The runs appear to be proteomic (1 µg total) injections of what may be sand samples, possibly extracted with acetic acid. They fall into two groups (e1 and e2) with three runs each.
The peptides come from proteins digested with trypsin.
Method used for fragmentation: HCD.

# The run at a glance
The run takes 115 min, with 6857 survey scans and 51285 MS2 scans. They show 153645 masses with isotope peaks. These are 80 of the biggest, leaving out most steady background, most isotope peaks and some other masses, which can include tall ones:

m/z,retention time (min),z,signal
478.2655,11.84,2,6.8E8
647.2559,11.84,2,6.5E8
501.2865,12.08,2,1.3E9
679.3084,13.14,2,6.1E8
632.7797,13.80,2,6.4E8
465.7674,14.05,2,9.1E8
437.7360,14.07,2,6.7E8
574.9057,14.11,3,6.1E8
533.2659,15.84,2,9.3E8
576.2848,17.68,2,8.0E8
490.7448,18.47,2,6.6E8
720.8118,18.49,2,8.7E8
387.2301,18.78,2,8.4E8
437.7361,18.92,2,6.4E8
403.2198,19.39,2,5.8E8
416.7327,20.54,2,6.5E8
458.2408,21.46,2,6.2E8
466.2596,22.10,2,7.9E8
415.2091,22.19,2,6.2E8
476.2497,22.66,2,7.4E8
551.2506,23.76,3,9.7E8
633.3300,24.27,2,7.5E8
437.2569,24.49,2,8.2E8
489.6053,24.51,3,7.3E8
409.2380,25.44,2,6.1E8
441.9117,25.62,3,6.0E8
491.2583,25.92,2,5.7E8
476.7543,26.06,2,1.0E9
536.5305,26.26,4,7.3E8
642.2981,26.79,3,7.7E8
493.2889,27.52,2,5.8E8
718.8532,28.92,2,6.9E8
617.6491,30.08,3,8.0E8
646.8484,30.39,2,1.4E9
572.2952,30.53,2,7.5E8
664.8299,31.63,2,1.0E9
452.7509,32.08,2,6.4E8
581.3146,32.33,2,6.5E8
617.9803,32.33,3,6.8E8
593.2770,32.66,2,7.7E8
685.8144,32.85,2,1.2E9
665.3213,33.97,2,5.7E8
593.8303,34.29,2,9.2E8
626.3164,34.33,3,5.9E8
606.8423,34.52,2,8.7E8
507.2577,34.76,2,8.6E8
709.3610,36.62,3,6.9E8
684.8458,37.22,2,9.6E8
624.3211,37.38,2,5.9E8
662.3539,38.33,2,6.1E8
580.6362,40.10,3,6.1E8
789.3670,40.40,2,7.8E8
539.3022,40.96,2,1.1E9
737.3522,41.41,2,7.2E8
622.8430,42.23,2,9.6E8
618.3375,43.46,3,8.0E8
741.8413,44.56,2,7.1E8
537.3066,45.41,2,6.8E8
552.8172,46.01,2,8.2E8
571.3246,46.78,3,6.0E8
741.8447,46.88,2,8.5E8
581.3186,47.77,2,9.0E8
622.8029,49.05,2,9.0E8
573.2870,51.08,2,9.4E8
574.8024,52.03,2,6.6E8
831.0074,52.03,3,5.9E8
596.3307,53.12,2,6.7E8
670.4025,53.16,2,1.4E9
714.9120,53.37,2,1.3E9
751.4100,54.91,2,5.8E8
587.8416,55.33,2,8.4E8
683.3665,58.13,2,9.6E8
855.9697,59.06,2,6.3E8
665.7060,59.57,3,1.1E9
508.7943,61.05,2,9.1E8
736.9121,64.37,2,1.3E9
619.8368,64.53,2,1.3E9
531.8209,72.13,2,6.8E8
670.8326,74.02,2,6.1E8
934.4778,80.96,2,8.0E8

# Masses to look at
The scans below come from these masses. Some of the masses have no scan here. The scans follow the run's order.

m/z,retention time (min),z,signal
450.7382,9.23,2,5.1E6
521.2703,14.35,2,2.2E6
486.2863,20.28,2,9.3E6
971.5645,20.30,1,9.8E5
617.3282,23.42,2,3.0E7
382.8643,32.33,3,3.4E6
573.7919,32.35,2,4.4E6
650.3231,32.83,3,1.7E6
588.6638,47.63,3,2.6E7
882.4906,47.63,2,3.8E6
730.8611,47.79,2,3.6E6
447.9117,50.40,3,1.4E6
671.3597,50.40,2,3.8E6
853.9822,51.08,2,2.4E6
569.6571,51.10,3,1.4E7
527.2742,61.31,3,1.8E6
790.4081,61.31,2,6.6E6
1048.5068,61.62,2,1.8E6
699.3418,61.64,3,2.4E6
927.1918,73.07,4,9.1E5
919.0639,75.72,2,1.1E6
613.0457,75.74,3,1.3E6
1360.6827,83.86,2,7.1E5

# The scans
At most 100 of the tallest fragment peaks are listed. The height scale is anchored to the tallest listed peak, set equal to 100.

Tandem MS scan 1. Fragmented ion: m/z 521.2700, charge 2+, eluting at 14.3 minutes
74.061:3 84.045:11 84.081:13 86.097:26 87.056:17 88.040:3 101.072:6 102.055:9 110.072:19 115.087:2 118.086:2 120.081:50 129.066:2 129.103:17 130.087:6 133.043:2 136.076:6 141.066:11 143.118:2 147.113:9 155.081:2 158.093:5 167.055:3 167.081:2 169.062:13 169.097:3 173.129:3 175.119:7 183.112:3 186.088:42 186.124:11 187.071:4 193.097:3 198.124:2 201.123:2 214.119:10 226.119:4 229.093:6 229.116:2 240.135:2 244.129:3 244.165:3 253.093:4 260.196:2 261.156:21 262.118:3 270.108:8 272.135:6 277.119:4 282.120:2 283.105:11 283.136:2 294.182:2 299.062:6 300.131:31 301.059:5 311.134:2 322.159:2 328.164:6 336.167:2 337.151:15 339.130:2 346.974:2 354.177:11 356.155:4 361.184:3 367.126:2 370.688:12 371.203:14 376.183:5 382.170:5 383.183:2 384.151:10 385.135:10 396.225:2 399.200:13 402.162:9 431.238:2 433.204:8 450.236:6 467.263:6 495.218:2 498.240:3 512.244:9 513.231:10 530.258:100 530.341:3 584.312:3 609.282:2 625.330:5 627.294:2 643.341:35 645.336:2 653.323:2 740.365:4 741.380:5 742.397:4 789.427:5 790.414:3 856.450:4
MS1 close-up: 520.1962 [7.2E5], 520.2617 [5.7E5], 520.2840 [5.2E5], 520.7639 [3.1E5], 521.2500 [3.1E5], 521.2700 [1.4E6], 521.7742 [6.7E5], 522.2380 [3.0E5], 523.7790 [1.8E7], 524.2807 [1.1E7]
Fragment ions: immonium K-NH3 84.081 | immonium L/I 86.097 | immonium N 87.056 | immonium D 88.040 | y1-H2O 129.103 | y1-NH3 130.087 | y1 147.113 | internal PG 155.081 | a2 158.093 | b2-NH3 169.062 | b2 186.088 | internal NV-CO 186.124 | internal NV 214.119 | internal NN 229.093 | y2-NH3 244.129 | y2 261.156 | internal PGD 270.108 | a3 272.135 | b3-H2O 282.120 | b3-NH3 283.105 | b3 300.131 | internal NNV 328.164 | a4 371.203 | y3 376.183 | b4-NH3 382.170 | internal PGDN 384.151 | b4 399.200 | y4 433.204 | y5-H2O 512.244 | y5-NH3 513.231 | y5 530.258 | y6-H2O 625.330 | y6 643.341 | y8 856.450
Proposed sequence: ANNVIPGDNK
Probability: 0.99

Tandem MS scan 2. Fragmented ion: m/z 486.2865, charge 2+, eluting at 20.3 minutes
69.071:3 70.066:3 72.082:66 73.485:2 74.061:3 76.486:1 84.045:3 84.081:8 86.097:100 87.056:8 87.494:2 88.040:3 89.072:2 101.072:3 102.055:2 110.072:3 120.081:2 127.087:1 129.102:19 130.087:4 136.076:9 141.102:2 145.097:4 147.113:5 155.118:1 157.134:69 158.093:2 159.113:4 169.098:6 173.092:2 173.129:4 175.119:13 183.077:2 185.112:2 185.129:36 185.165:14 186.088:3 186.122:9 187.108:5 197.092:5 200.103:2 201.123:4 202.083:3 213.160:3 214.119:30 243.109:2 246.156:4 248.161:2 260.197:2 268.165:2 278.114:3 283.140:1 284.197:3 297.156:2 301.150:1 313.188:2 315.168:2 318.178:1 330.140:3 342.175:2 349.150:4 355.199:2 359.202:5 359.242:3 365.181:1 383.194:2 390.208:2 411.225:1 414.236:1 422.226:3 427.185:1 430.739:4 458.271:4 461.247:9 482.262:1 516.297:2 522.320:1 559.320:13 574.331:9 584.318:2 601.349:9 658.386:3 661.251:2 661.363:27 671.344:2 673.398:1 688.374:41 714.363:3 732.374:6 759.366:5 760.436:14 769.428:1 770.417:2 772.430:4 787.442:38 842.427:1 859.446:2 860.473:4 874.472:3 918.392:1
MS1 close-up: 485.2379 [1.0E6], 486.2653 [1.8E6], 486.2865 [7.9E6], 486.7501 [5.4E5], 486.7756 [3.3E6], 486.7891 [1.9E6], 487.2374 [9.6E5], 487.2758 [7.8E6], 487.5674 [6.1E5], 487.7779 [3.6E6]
Fragment ions: immonium V 72.082 | immonium Q-NH3 84.045 | immonium L/I 86.097 | immonium N 87.056 | immonium Q 101.072 | a2 157.134 | y1-NH3 158.093 | internal VS-CO 159.113 | internal VS-H2O 169.098 | y1 175.119 | b2 185.129 | internal IV-CO 185.165 | internal VS 187.108 | internal SN 202.083 | internal IV 213.160 | internal NQ 243.109 | y2 246.156 | internal VSN-H2O 283.140 | b3 284.197 | internal VSN 301.150 | internal QLA 313.188 | internal SNQ 330.140 | y3 359.242 | y5-NH3 584.318 | y6-NH3 671.344 | y6 688.374 | y7-H2O 769.428 | y7-NH3 770.417 | y7 787.442
Proposed sequence: AIVSNQLAR
Probability: 0.99
Likely co-fragmented peptide: LSNVTVPSR/2 at m/z 486.78, with b2 201.123 | b3 315.168 | y3 359.202 | b4 414.236 | y4 458.271 | y5 559.320 | y6 658.386 | y7 772.430

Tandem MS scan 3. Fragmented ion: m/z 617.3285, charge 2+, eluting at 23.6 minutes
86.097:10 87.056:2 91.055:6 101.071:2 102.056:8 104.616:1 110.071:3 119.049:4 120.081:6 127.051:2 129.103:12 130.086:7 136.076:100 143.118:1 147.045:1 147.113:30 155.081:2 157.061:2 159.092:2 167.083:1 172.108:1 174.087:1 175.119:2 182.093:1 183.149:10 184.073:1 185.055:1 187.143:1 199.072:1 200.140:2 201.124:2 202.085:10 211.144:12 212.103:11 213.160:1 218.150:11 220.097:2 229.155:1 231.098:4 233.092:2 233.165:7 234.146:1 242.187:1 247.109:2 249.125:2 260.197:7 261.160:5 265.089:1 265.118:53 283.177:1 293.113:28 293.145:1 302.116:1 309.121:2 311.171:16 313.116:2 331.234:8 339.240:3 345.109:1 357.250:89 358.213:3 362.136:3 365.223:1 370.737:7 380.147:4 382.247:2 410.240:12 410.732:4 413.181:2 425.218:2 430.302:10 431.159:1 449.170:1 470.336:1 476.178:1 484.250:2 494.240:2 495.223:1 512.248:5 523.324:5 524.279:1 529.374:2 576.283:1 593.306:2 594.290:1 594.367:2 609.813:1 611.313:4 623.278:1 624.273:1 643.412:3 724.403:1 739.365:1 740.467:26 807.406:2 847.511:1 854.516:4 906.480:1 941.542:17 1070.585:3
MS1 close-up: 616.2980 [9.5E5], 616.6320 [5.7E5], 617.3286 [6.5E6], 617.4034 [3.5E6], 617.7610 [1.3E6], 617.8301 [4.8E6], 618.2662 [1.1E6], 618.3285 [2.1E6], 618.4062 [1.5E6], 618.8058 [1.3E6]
Fragment ions: immonium L/I 86.097 | immonium N 87.056 | immonium E 102.056 | y1-H2O 129.103 | y1-NH3 130.086 | immonium Y 136.076 | y1 147.113 | y2-H2O 200.140 | y2-NH3 201.124 | internal NP 212.103 | internal VI 213.160 | y2 218.150 | a2 265.118 | b2 293.113 | internal PNV 311.171 | y3 331.234 | b3-H2O 362.136 | y7++ 370.737 | b3 380.147 | internal PNVV 410.240 | internal SNPN 413.181 | internal NPNV 425.218 | y4 430.302 | b4-H2O 476.178 | internal PNVVI 523.324 | y5 529.374 | y6 643.412 | y7 740.467 | y8 854.516 | y9 941.542 | y10 1070.585
Proposed sequence: YESNPNVVIAK
Probability: 0.99

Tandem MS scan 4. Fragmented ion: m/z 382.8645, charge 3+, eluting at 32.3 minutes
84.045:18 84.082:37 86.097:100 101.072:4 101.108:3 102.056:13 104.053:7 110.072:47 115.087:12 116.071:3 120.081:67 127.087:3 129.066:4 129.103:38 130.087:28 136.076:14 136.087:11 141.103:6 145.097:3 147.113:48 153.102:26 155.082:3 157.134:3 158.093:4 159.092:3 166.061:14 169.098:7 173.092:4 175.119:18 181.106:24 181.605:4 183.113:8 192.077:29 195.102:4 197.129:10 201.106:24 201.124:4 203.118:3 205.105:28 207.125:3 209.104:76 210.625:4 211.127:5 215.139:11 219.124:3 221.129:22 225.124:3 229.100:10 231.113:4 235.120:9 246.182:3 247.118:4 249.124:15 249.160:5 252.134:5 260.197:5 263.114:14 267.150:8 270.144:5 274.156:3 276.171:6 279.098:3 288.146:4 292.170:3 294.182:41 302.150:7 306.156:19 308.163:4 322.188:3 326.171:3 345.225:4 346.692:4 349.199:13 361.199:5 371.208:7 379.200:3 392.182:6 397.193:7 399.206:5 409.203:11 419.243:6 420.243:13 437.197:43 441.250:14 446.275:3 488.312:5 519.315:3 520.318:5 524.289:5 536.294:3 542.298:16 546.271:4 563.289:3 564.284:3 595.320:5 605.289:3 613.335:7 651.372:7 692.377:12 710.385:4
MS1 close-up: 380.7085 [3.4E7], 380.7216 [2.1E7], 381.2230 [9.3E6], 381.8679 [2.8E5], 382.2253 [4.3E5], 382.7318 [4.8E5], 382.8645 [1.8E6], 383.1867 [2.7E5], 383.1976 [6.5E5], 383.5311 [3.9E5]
Fragment ions: immonium K-NH3 84.082 | immonium K 101.108 | immonium M 104.053 | immonium H 110.072 | immonium F 120.081 | y1-H2O 129.103 | y1-NH3 130.087 | internal PA-CO 141.103 | internal AT-CO 145.097 | y1 147.113 | internal AT-H2O 155.082 | internal PA 169.098 | internal AT 173.092 | a2 181.106 | internal PM-CO 201.106 | internal HP-CO 207.125 | b2 209.104 | y3++ 221.129 | internal PM 229.100 | internal TF-H2O 231.113 | internal HP 235.120 | internal TF 249.124 | internal PAT-H2O 252.134 | internal PAT 270.144 | y2-H2O 276.171 | b3-H2O 288.146 | y2 294.182 | b3 306.156 | y6-H2O++ 346.692 | internal PMPA 397.193 | a4 409.203 | b4 437.197 | y3 441.250 | y4-H2O 524.289 | y4 542.298 | internal PATFF 564.284 | y5-H2O 595.320 | b6 605.289 | y5 613.335 | y6-H2O 692.377 | y6 710.385
Proposed sequence: AHPMPATFFK
Probability: 0.99

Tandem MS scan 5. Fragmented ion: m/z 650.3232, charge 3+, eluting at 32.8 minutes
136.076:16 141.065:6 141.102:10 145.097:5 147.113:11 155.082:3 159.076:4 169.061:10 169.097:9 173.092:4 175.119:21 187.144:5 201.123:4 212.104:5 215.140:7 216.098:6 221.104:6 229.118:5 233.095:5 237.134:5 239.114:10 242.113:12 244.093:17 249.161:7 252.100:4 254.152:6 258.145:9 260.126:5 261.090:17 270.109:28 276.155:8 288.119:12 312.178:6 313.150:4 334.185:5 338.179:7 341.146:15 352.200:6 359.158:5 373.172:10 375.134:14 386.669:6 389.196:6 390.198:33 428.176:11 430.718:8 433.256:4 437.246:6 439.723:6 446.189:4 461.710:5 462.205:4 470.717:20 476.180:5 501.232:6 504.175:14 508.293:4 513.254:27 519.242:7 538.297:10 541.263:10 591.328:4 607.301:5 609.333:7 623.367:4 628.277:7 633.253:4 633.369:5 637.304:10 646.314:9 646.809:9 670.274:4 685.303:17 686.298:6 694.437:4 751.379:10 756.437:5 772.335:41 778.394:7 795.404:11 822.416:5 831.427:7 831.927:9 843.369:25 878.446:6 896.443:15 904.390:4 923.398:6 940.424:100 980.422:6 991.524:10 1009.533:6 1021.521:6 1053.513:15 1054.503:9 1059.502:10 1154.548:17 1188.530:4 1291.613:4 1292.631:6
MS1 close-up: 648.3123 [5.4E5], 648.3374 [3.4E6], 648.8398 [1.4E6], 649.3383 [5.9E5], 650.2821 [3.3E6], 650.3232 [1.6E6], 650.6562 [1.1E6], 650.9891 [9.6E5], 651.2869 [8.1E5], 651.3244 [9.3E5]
Fragment ions: internal PA-CO 141.102 | internal TA-CO 145.097 | internal TA-H2O 155.082 | a2 159.076 | b2-H2O 169.061 | internal PA 169.097 | internal TA 173.092 | y1 175.119 | internal TL-CO 187.144 | internal SL 201.123 | internal TL 215.140 | internal ASG 216.098 | internal HT-H2O 221.104 | internal VH 237.134 | internal HT 239.114 | a3 260.126 | b3-H2O 270.109 | b3 288.119 | y2 312.178 | internal PASG 313.150 | internal HTL-H2O 334.185 | b4-H2O 341.146 | internal HTL 352.200 | b4 359.158 | y7++ 386.669 | b8-H2O++ 389.196 | b5-H2O 428.176 | b9-H2O++ 439.723 | b5 446.189 | y9-H2O++ 461.710 | y9-NH3++ 462.205 | y9++ 470.717 | y4 513.254 | b6-H2O 541.263 | y5 628.277 | y12-H2O++ 637.304 | y12++ 646.314 | y6 685.303 | y7 772.335 | b8 795.404 | y16-H2O++ 822.416 | y16++ 831.427 | y16++ M+1 831.927 | y8 843.369 | b9-H2O 878.446 | b9 896.443 | y9-NH3 923.398 | y9 940.424 | b10-H2O 991.524 | b10 1009.533 | y10 1053.513 | y11 1154.548 | y12 1291.613
Proposed sequence: [+42.0106]-SGTASLVHTLPASGDSNHR
Probability: 0.99

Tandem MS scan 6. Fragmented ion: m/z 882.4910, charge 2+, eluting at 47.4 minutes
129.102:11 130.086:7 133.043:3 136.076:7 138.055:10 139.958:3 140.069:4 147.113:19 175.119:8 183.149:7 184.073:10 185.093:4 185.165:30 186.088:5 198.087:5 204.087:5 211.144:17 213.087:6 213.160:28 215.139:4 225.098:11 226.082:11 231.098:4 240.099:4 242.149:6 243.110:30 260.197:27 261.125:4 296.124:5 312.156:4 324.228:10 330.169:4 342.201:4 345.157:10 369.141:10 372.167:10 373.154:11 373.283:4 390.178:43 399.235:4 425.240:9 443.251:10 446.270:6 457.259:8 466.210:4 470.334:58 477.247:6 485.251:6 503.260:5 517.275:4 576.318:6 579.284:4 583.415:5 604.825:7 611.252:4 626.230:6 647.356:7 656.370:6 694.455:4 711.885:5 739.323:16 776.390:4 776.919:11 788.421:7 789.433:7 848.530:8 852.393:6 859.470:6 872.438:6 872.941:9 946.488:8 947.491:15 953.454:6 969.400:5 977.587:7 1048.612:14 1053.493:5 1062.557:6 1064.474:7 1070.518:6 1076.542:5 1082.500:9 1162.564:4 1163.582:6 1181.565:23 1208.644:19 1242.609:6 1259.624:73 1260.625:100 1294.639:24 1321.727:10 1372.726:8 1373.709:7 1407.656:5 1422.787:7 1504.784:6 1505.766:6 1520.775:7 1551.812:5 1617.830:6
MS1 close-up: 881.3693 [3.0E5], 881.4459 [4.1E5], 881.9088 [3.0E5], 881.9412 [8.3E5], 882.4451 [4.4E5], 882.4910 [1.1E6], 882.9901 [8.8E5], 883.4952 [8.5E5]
Fragment ions: y1-H2O 129.102 | y1-NH3 130.086 | immonium C(cam) 133.043 | y1 147.113 | a2 185.165 | b2 213.160 | y2 260.197 | internal IPL 324.228 | b3 342.201 | internal LC[+57.0215]A 345.157 | y3 373.283 | b4-H2O 425.240 | b4 443.251 | y4 470.334 | y5 583.415 | y10++ 604.825 | y6-NH3 694.455 | y12++ 711.885 | y7 848.530 | y8 977.587 | y9 1048.612 | b9 1053.493 | b10 1181.565 | y10 1208.644 | b11 1294.639 | y11 1321.727 | b12-H2O 1373.709 | y12 1422.787 | b13 1504.784 | y13 1551.812
Proposed sequence: LVETLC[+57.0215]AEHQIPLIK
Probability: 0.99
Likely co-fragmented peptide: QNFLPSESAGGVELSAR/2 at m/z 881.44, with y1 175.119 | b2 243.110 | b3 390.178 | y4 446.270 | b4 503.260 | y8 788.421 | y10 946.488 | y12 1162.564 | y13 1259.624

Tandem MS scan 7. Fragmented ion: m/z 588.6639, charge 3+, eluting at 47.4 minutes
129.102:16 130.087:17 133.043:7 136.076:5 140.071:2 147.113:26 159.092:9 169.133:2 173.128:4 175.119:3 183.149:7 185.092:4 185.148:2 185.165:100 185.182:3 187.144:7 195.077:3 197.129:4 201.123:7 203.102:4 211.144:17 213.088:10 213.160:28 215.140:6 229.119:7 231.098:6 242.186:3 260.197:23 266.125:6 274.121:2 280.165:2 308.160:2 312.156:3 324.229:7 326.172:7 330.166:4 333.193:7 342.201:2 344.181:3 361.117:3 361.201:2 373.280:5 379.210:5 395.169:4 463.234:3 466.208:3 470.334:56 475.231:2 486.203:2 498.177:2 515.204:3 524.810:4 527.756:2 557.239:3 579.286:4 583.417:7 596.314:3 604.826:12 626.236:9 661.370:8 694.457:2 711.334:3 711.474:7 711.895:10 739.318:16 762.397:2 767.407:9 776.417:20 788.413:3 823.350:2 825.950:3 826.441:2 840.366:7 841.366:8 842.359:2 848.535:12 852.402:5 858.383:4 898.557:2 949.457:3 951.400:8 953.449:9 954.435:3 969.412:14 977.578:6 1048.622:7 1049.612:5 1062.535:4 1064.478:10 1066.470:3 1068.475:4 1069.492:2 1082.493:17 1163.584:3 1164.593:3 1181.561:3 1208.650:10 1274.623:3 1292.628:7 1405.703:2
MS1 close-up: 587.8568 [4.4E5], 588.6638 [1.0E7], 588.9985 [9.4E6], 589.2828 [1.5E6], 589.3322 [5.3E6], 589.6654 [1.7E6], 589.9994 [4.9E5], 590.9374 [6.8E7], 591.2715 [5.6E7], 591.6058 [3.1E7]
The same neutral mass as scan 6, in a different charge state and at about the same time. The peaks in common include that scan's y4, y5, y7, y8, y9, y10, y10++ and y12++.
Fragment ions: y1-H2O 129.102 | y1-NH3 130.087 | immonium C(cam) 133.043 | y1 147.113 | internal IP-CO 183.149 | a2 185.165 | y3++ 187.144 | internal TL-H2O 197.129 | internal VE-CO 201.123 | internal ET-CO 203.102 | internal IP 211.144 | internal ET-H2O 213.088 | b2 213.160 | internal TL 215.140 | internal VE 229.119 | internal ET 231.098 | y2-H2O 242.186 | y2 260.197 | internal HQ 266.125 | internal LC[+57.0215] 274.121 | internal VET-H2O 312.156 | internal IPL 324.229 | internal ETL-H2O 326.172 | internal VET 330.166 | b3 342.201 | internal ETL 344.181 | internal C[+57.0215]AE 361.117 | y3 373.280 | internal HQI 379.210 | internal EHQ 395.169 | internal AEHQ 466.208 | y4 470.334 | internal C[+57.0215]AEH 498.177 | y9++ 524.810 | y5 583.417 | y10-NH3++ 596.314 | y10++ 604.826 | y11++ 661.370 | y6-NH3 694.457 | y6 711.474 | y12++ 711.895 | y13-H2O++ 767.407 | y13++ 776.417 | y14++ 825.950 | y7 848.535 | y8 977.578 | y9 1048.622 | b10 1181.561 | y10 1208.650
Proposed sequence: LVETLC[+57.0215]AEHQIPLIK
Probability: 0.99

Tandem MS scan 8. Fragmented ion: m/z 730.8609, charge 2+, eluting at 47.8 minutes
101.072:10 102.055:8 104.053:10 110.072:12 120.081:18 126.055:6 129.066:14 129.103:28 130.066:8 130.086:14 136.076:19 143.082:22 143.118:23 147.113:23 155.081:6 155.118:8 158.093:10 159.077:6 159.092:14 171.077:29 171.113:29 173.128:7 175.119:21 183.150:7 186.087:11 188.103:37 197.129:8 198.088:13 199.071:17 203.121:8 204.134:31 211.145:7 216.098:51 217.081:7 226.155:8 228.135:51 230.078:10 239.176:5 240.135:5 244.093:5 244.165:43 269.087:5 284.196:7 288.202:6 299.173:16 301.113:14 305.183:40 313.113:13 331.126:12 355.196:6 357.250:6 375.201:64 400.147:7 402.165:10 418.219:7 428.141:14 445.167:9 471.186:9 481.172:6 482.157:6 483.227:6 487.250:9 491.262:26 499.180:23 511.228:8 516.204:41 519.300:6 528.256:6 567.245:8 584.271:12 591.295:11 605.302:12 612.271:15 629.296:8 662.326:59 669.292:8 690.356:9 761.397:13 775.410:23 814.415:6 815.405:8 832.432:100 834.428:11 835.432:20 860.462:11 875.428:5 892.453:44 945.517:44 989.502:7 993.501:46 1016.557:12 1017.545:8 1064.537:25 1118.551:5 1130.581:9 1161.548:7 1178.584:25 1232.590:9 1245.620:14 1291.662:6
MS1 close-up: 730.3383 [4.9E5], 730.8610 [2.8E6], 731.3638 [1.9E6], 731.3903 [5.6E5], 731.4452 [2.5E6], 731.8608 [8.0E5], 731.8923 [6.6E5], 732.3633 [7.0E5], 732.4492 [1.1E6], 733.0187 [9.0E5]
Fragment ions: y1-H2O 129.103 | y1-NH3 130.086 | y1 147.113 | internal NA-CO 158.093 | internal TG 159.077 | immonium W 159.092 | internal NA 186.087 | a2 188.103 | b2-H2O 198.088 | b2-NH3 199.071 | y2 204.134 | b2 216.098 | internal TD 217.081 | internal GLG 228.135 | internal DN 230.078 | internal NAL 299.173 | internal DNA 301.113 | y3 305.183 | b3-H2O 313.113 | b3 331.126 | internal TDNA 402.165 | b4-NH3 428.141 | b4 445.167 | y4 491.262 | b5-NH3 499.180 | b5 516.204 | y5 605.302 | b6 629.296 | y6 662.326 | y7 775.410 | y8-H2O 814.415 | y8-NH3 815.405 | y8 832.432 | y9 945.517 | y10 1016.557 | y12 1245.620
Proposed sequence: NTDNALGLGNWTGK
Probability: 0.99
Likely co-fragmented peptide: AVINATGPFTDSIR/2 at m/z 731.39, with b2 171.113 | y1 175.119 | b3 284.196 | y2 288.202 | y7 835.432 | y8 892.453 | y9 993.501 | y10 1064.537 | y11 1178.584 | y12 1291.662

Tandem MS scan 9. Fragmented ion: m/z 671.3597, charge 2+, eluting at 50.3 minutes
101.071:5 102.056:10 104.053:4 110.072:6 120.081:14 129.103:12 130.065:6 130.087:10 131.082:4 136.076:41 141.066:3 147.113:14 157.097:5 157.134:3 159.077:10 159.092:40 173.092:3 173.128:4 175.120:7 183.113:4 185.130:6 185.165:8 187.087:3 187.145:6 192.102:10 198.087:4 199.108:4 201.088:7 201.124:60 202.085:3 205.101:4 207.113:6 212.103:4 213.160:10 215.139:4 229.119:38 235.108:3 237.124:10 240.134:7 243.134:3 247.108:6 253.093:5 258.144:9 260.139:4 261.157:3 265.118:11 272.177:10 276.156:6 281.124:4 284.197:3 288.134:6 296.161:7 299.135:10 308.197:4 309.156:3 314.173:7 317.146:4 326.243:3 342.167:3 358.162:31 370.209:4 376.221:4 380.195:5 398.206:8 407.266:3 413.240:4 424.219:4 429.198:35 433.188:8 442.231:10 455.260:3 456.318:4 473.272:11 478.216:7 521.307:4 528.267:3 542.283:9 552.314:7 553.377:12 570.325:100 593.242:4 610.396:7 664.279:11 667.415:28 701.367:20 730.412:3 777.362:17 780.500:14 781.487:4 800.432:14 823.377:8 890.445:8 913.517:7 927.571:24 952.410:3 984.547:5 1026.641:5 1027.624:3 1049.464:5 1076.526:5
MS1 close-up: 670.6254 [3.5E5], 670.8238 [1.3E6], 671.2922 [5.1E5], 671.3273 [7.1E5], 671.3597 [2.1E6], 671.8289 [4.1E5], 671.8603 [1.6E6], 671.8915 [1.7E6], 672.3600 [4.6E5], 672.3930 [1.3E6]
Fragment ions: immonium Q 101.071 | immonium E 102.056 | immonium M 104.053 | y1-H2O 129.103 | y1-NH3 130.087 | y1 147.113 | a2 201.124 | b2 229.119 | y2-NH3 258.144 | internal AIV 284.197 | internal PPT 296.161 | internal LEA 314.173 | b3 358.162 | y3 376.221 | internal EAIV 413.240 | internal PPTQ 424.219 | b4 429.198 | y4-H2O 455.260 | y4 473.272 | b5 542.283 | y5-H2O 552.314 | y5 570.325 | y6 701.367 | y7 800.432 | y8 913.517 | y9 984.547
Proposed sequence: DLEAIVMPPTQK
Probability: 0.99
Likely co-fragmented peptide: YTWILADSDEK/2 at m/z 670.82, with b2 265.118 | y2 276.156 | y4 478.216 | y5 593.242 | y6 664.279 | y7 777.362 | y8 890.445 | y9 1076.526

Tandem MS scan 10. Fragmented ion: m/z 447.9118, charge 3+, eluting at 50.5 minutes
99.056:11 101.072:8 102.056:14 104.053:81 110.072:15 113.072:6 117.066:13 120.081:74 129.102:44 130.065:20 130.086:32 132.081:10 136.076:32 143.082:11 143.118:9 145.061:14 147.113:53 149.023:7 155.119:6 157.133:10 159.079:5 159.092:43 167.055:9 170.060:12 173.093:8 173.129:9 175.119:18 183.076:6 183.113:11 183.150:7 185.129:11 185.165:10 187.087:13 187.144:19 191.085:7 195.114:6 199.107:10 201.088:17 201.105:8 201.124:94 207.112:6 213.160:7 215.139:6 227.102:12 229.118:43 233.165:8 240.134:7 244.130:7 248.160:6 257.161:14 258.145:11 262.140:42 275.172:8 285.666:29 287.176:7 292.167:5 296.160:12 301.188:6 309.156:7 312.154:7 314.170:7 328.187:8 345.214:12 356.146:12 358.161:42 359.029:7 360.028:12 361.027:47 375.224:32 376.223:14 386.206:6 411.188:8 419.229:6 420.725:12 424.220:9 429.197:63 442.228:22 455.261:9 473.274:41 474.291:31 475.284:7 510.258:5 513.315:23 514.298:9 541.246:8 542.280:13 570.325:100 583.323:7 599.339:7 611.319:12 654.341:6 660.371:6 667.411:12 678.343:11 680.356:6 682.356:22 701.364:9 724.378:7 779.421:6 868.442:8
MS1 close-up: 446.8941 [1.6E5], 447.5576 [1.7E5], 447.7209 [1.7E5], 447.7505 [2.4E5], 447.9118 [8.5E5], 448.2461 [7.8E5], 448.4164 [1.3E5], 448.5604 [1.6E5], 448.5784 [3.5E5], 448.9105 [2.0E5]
Same neutral mass as scan 9, in a different charge state and at about the same time. Recurring here: scan 9's b3, b4, b5, y1, y3, y4, y5 and y6.
Fragment ions: immonium Q 101.072 | immonium E 102.056 | immonium M 104.053 | y1-H2O 129.102 | y1-NH3 130.086 | y1 147.113 | a2 201.124 | b2 229.118 | y2-H2O 257.161 | y2-NH3 258.145 | y2 275.172 | y5++ 285.666 | internal PPT 296.160 | internal LEA 314.170 | b3 358.161 | y3 376.223 | b4-H2O 411.188 | internal PPTQ 424.220 | b4 429.197 | precursor-NH3+++ 442.228 | y4-H2O 455.261 | y4 473.274 | b5 542.280 | y5 570.325 | y6 701.364
Proposed sequence: DLEAIVMPPTQK
Probability: 0.90

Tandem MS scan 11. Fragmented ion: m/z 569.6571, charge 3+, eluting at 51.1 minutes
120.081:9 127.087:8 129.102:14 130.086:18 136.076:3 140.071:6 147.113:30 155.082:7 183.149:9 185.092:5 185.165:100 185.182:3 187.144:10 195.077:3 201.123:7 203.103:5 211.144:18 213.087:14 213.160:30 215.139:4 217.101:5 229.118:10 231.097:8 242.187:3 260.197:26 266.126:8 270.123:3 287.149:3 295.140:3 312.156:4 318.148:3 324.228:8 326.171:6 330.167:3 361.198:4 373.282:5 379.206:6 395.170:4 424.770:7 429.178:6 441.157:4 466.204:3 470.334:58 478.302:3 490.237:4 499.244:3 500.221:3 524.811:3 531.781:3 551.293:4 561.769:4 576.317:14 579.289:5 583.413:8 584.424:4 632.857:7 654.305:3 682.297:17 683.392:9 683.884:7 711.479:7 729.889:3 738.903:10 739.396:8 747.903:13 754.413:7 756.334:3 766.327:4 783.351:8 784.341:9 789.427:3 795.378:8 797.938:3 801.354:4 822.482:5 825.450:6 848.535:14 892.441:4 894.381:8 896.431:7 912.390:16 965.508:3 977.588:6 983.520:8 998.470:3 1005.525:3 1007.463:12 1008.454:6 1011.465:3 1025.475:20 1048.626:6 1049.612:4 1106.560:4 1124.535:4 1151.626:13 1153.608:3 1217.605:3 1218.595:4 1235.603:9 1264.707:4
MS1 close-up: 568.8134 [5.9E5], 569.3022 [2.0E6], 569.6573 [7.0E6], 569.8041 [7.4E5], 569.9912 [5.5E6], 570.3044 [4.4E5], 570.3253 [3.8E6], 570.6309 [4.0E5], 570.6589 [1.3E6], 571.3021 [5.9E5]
Against scan 6, this peptide measures about 57.02 Da lighter. Recurring here: that scan's b2, y1, y2, y3, y4, y5 and y7. Moved by the same mass, divided by the ion's charge: that scan's b10 to 1124.535, y10 to 1151.626, y10++ to 576.317, y11 to 1264.707.
Fragment ions: y1-H2O 129.102 | y1-NH3 130.086 | y1 147.113 | internal IP-CO 183.149 | a2 185.165 | y3++ 187.144 | internal VE-CO 201.123 | internal ET-CO 203.103 | internal IP 211.144 | internal ET-H2O 213.087 | b2 213.160 | internal TL 215.139 | internal LC 217.101 | internal VE 229.118 | internal ET 231.097 | y2-H2O 242.187 | y2 260.197 | internal HQ 266.126 | internal VET-H2O 312.156 | internal TLC 318.148 | internal IPL 324.228 | internal VET 330.167 | y3 373.282 | internal HQI 379.206 | internal EHQ 395.170 | y7++ 424.770 | internal CAEH 441.157 | internal AEHQ 466.204 | y4 470.334 | y9++ 524.811 | y10++ 576.317 | y5 583.413 | y11++ 632.857 | y6 711.479 | y13-H2O++ 738.903 | y13-NH3++ 739.396 | y13++ 747.903 | y7 848.535 | b10 1124.535 | y10 1151.626 | y11 1264.707
Proposed sequence: LVETLCAEHQIPLIK
Probability: 0.99

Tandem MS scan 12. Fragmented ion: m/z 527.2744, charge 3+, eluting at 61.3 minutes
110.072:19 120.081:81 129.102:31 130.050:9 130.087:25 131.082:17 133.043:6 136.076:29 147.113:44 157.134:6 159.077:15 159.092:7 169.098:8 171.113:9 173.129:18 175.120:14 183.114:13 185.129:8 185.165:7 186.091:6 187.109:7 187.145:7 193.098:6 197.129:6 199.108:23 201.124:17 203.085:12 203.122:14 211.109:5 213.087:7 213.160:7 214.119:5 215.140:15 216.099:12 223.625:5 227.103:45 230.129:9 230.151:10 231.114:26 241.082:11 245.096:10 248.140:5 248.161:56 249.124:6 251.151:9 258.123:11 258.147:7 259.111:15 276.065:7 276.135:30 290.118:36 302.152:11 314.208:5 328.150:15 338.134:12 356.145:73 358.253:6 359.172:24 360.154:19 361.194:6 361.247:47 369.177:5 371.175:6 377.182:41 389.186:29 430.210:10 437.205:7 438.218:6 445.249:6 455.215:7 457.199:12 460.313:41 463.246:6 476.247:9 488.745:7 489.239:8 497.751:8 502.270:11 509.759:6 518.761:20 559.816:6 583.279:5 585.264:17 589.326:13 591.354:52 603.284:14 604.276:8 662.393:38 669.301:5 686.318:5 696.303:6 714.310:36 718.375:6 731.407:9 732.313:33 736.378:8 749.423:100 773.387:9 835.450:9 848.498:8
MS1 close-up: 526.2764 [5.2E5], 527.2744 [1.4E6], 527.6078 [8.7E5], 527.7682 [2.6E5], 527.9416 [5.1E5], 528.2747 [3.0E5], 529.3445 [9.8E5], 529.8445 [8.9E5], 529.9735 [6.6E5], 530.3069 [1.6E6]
Fragment ions: immonium F 120.081 | y1-H2O 129.102 | y1-NH3 130.087 | internal SA-CO 131.082 | y1 147.113 | internal SA 159.077 | internal VS-H2O 169.098 | internal TP-CO 171.113 | internal VL-CO 185.165 | internal VS 187.109 | internal LT-CO 187.145 | internal LT-H2O 197.129 | internal TP 199.108 | internal AM 203.085 | internal MV-CO 203.122 | internal VL 213.160 | internal LT 215.140 | internal PE 227.103 | y2-H2O 230.151 | internal MV 231.114 | a2 248.140 | y2 248.161 | internal FT 249.124 | b2-H2O 258.123 | internal VSA 258.147 | b2-NH3 259.111 | b2 276.135 | internal SAM 290.118 | internal AMV 302.152 | internal VLT 314.208 | internal TPE 328.150 | internal PEE-H2O 338.134 | internal PEE 356.145 | b3-H2O 359.172 | b3-NH3 360.154 | y3 361.247 | b3 377.182 | internal VSAM 389.186 | internal MVLT 445.249 | internal PEEV 455.215 | y4 460.313 | b5-H2O 585.264 | y5 591.354 | b5 603.284 | y6 662.393 | b6-H2O 714.310 | y7-H2O 731.407 | b6 732.313 | y7 749.423 | y8 848.498
Proposed sequence: QFTPEEVSAMVLTK
Probability: 0.99

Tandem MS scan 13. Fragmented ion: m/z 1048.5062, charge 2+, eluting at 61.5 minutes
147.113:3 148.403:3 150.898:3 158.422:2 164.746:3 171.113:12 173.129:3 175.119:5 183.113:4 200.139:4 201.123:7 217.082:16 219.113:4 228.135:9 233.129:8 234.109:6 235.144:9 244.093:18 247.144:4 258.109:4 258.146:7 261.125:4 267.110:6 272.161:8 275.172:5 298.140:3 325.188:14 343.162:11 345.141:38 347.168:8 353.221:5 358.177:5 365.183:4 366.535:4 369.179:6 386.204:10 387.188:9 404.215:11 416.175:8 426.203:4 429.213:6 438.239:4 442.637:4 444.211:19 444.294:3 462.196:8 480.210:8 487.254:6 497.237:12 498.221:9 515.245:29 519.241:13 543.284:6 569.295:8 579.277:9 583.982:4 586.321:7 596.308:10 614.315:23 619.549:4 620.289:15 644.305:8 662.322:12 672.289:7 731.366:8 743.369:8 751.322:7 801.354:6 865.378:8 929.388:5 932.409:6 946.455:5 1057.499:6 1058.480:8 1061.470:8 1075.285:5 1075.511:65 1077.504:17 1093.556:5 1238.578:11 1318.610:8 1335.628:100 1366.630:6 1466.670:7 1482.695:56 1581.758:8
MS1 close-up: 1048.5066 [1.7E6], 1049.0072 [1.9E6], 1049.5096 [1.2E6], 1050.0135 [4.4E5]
Fragment ions: y1 147.113 | b2 171.113 | internal VT-CO 173.129 | internal VT-H2O 183.113 | internal QV-CO 200.139 | internal VT 201.123 | internal TD 217.082 | internal QV 228.135 | internal PY-CO 233.129 | internal DQ 244.093 | internal VF 247.144 | internal EQ 258.109 | y2-NH3 258.146 | internal PY 261.125 | b3 272.161 | y2 275.172 | internal PLN 325.188 | internal DQV 343.162 | internal TDQ 345.141 | internal PYP 358.177 | b4-H2O 369.179 | y3-H2O 386.204 | b4 387.188 | y3 404.215 | internal VTDQ 444.211 | a5 487.254 | b5-H2O 497.237 | b5-NH3 498.221 | b5 515.245 | y4 519.241 | a6 586.321 | b6-H2O 596.308 | b6 614.315 | y5 620.289 | b7-H2O 743.369 | y6 751.322 | y7 865.378 | y9-H2O 1057.499 | y9-NH3 1058.480 | y9 1075.511 | y10 1238.578 | y11-NH3 1318.610 | y11 1335.628 | y12 1482.695 | y13 1581.758
Proposed sequence: AVTDQVFPYPLNMTDEQK
Probability: 0.99

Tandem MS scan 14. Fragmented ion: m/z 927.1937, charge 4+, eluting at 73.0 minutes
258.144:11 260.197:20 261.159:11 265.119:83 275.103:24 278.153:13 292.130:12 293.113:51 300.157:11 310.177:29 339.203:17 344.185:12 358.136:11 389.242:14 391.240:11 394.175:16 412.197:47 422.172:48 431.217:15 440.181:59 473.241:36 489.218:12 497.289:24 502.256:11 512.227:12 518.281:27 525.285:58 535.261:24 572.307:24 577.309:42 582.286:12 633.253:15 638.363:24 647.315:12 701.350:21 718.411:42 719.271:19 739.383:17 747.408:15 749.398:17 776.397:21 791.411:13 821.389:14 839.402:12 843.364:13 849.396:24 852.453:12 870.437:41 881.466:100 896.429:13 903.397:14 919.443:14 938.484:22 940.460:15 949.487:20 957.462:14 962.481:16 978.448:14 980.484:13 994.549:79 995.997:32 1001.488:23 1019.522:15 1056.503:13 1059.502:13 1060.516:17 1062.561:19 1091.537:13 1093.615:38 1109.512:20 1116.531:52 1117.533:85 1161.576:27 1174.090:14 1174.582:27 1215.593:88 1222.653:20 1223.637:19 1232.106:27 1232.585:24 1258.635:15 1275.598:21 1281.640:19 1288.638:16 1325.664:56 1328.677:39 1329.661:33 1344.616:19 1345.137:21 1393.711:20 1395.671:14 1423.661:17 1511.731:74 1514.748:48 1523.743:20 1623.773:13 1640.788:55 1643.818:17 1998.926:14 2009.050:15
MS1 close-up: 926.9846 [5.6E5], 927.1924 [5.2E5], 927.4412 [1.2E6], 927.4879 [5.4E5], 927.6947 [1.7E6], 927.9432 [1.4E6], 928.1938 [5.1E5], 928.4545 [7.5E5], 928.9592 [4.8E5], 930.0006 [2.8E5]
Fragment ions: a2 265.119 | b2-H2O 275.103 | y2 278.153 | b2 293.113 | internal GEL 300.157 | internal QND 358.136 | y3 391.240 | b3-H2O 422.172 | y8-NH3++ 431.217 | b3 440.181 | b4-H2O 535.261 | y5 577.309 | y14-NH3++ 739.383 | y7 747.408 | y15++ 776.397 | y23+++ 821.389 | b7 839.402 | y17++ 881.466 | y18++ 938.484 | y9 949.487 | y19++ 995.997 | y20++ 1060.516 | y10 1062.561 | y21++ 1117.533 | y22++ 1174.090 | y22++ M+1 1174.582 | y24++ 1288.638 | y13 1393.711
Proposed sequence: EYFLANTYQNDINEDNPLGTHGHLAMAVGELMK
Probability: 0.99

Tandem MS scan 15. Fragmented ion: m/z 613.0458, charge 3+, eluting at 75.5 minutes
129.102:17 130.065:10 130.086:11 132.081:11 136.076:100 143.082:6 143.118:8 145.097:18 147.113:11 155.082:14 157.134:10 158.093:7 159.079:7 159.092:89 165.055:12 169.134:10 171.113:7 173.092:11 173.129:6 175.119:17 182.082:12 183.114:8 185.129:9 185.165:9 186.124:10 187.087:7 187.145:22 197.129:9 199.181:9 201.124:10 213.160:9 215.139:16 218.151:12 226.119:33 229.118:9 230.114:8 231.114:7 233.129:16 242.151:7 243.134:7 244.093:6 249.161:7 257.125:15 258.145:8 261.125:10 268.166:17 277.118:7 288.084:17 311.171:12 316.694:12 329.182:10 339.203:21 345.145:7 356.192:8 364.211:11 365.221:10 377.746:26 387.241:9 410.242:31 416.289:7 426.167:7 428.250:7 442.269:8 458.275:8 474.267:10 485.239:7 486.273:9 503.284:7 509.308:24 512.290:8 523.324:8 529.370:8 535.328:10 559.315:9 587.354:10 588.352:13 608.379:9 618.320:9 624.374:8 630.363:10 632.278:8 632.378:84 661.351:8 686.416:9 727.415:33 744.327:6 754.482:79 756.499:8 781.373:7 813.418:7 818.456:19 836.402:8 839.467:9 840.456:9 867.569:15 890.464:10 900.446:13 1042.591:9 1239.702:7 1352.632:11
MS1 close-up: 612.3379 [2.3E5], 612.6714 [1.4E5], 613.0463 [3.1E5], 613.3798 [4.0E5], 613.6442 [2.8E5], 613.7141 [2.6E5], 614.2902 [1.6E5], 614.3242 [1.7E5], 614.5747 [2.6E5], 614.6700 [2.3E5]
Fragment ions: y1-H2O 129.102 | y1-NH3 130.086 | a2 145.097 | y1 147.113 | b2-H2O 155.082 | b2 173.092 | y3++ 173.129 | b3 230.114 | internal SGI 258.145 | b4-H2O 311.171 | b4 329.182 | internal LPQ 339.203 | y7++ 377.746 | b5-H2O 410.242 | y4 416.289 | b5 428.250 | internal PQLAV 509.308 | y5 529.370 | internal PQLAVV 608.379 | b7-H2O 624.374 | y7 754.482 | b10-H2O 839.467 | y8 867.569
Proposed sequence: TAGVVTIASGILPQLAVVK
Probability: 0.99
Likely co-fragmented peptide: AANVEFEPYWPGLFAK/3 at m/z 613.64, with b2 143.082 | y2 218.151 | b3 257.125 | b4 356.192 | y3 365.221 | b5 485.239 | y5 535.328 | y6 632.378 | y7 818.456

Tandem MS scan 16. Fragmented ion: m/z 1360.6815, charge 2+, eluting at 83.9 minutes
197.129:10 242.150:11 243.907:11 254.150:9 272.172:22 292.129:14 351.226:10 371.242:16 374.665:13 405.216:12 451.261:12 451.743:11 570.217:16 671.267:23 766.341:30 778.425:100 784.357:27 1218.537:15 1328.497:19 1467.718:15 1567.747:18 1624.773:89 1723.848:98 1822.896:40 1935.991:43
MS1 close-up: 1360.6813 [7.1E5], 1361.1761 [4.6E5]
Fragment ions: internal VP 197.129 | y2 272.172 | b3 292.129 | y3 371.242 | b5 570.217 | b6 671.267 | b7-H2O 766.341 | y6 778.425 | b7 784.357 | y13 1567.747 | y14 1624.773 | y15 1723.848 | y16 1822.896 | y17 1935.991
Proposed sequence: AGYYDTILVVGTENMSQVPFYVPR isolated at M+1
Probability: 0.90

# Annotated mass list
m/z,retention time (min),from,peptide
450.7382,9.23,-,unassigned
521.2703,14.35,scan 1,ANNVIPGDNK
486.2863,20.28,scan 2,AIVSNQLAR
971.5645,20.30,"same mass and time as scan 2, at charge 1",AIVSNQLAR
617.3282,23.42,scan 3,YESNPNVVIAK
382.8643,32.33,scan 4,AHPMPATFFK
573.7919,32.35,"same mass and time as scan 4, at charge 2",AHPMPATFFK
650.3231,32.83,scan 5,[+42.0106]-SGTASLVHTLPASGDSNHR
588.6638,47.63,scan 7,LVETLC[+57.0215]AEHQIPLIK
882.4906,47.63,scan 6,LVETLC[+57.0215]AEHQIPLIK
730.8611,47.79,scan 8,NTDNALGLGNWTGK
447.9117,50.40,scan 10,DLEAIVMPPTQK
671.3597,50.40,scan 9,DLEAIVMPPTQK
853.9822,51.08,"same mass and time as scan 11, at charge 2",LVETLCAEHQIPLIK
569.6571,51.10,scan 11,LVETLCAEHQIPLIK
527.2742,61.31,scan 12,QFTPEEVSAMVLTK
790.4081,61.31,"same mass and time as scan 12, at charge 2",QFTPEEVSAMVLTK
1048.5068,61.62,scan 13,AVTDQVFPYPLNMTDEQK
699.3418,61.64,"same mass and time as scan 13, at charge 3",AVTDQVFPYPLNMTDEQK
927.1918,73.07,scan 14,EYFLANTYQNDINEDNPLGTHGHLAMAVGELMK
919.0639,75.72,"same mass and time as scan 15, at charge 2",TAGVVTIASGILPQLAVVK
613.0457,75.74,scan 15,TAGVVTIASGILPQLAVVK
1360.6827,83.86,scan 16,AGYYDTILVVGTENMSQVPFYVPR isolated at M+1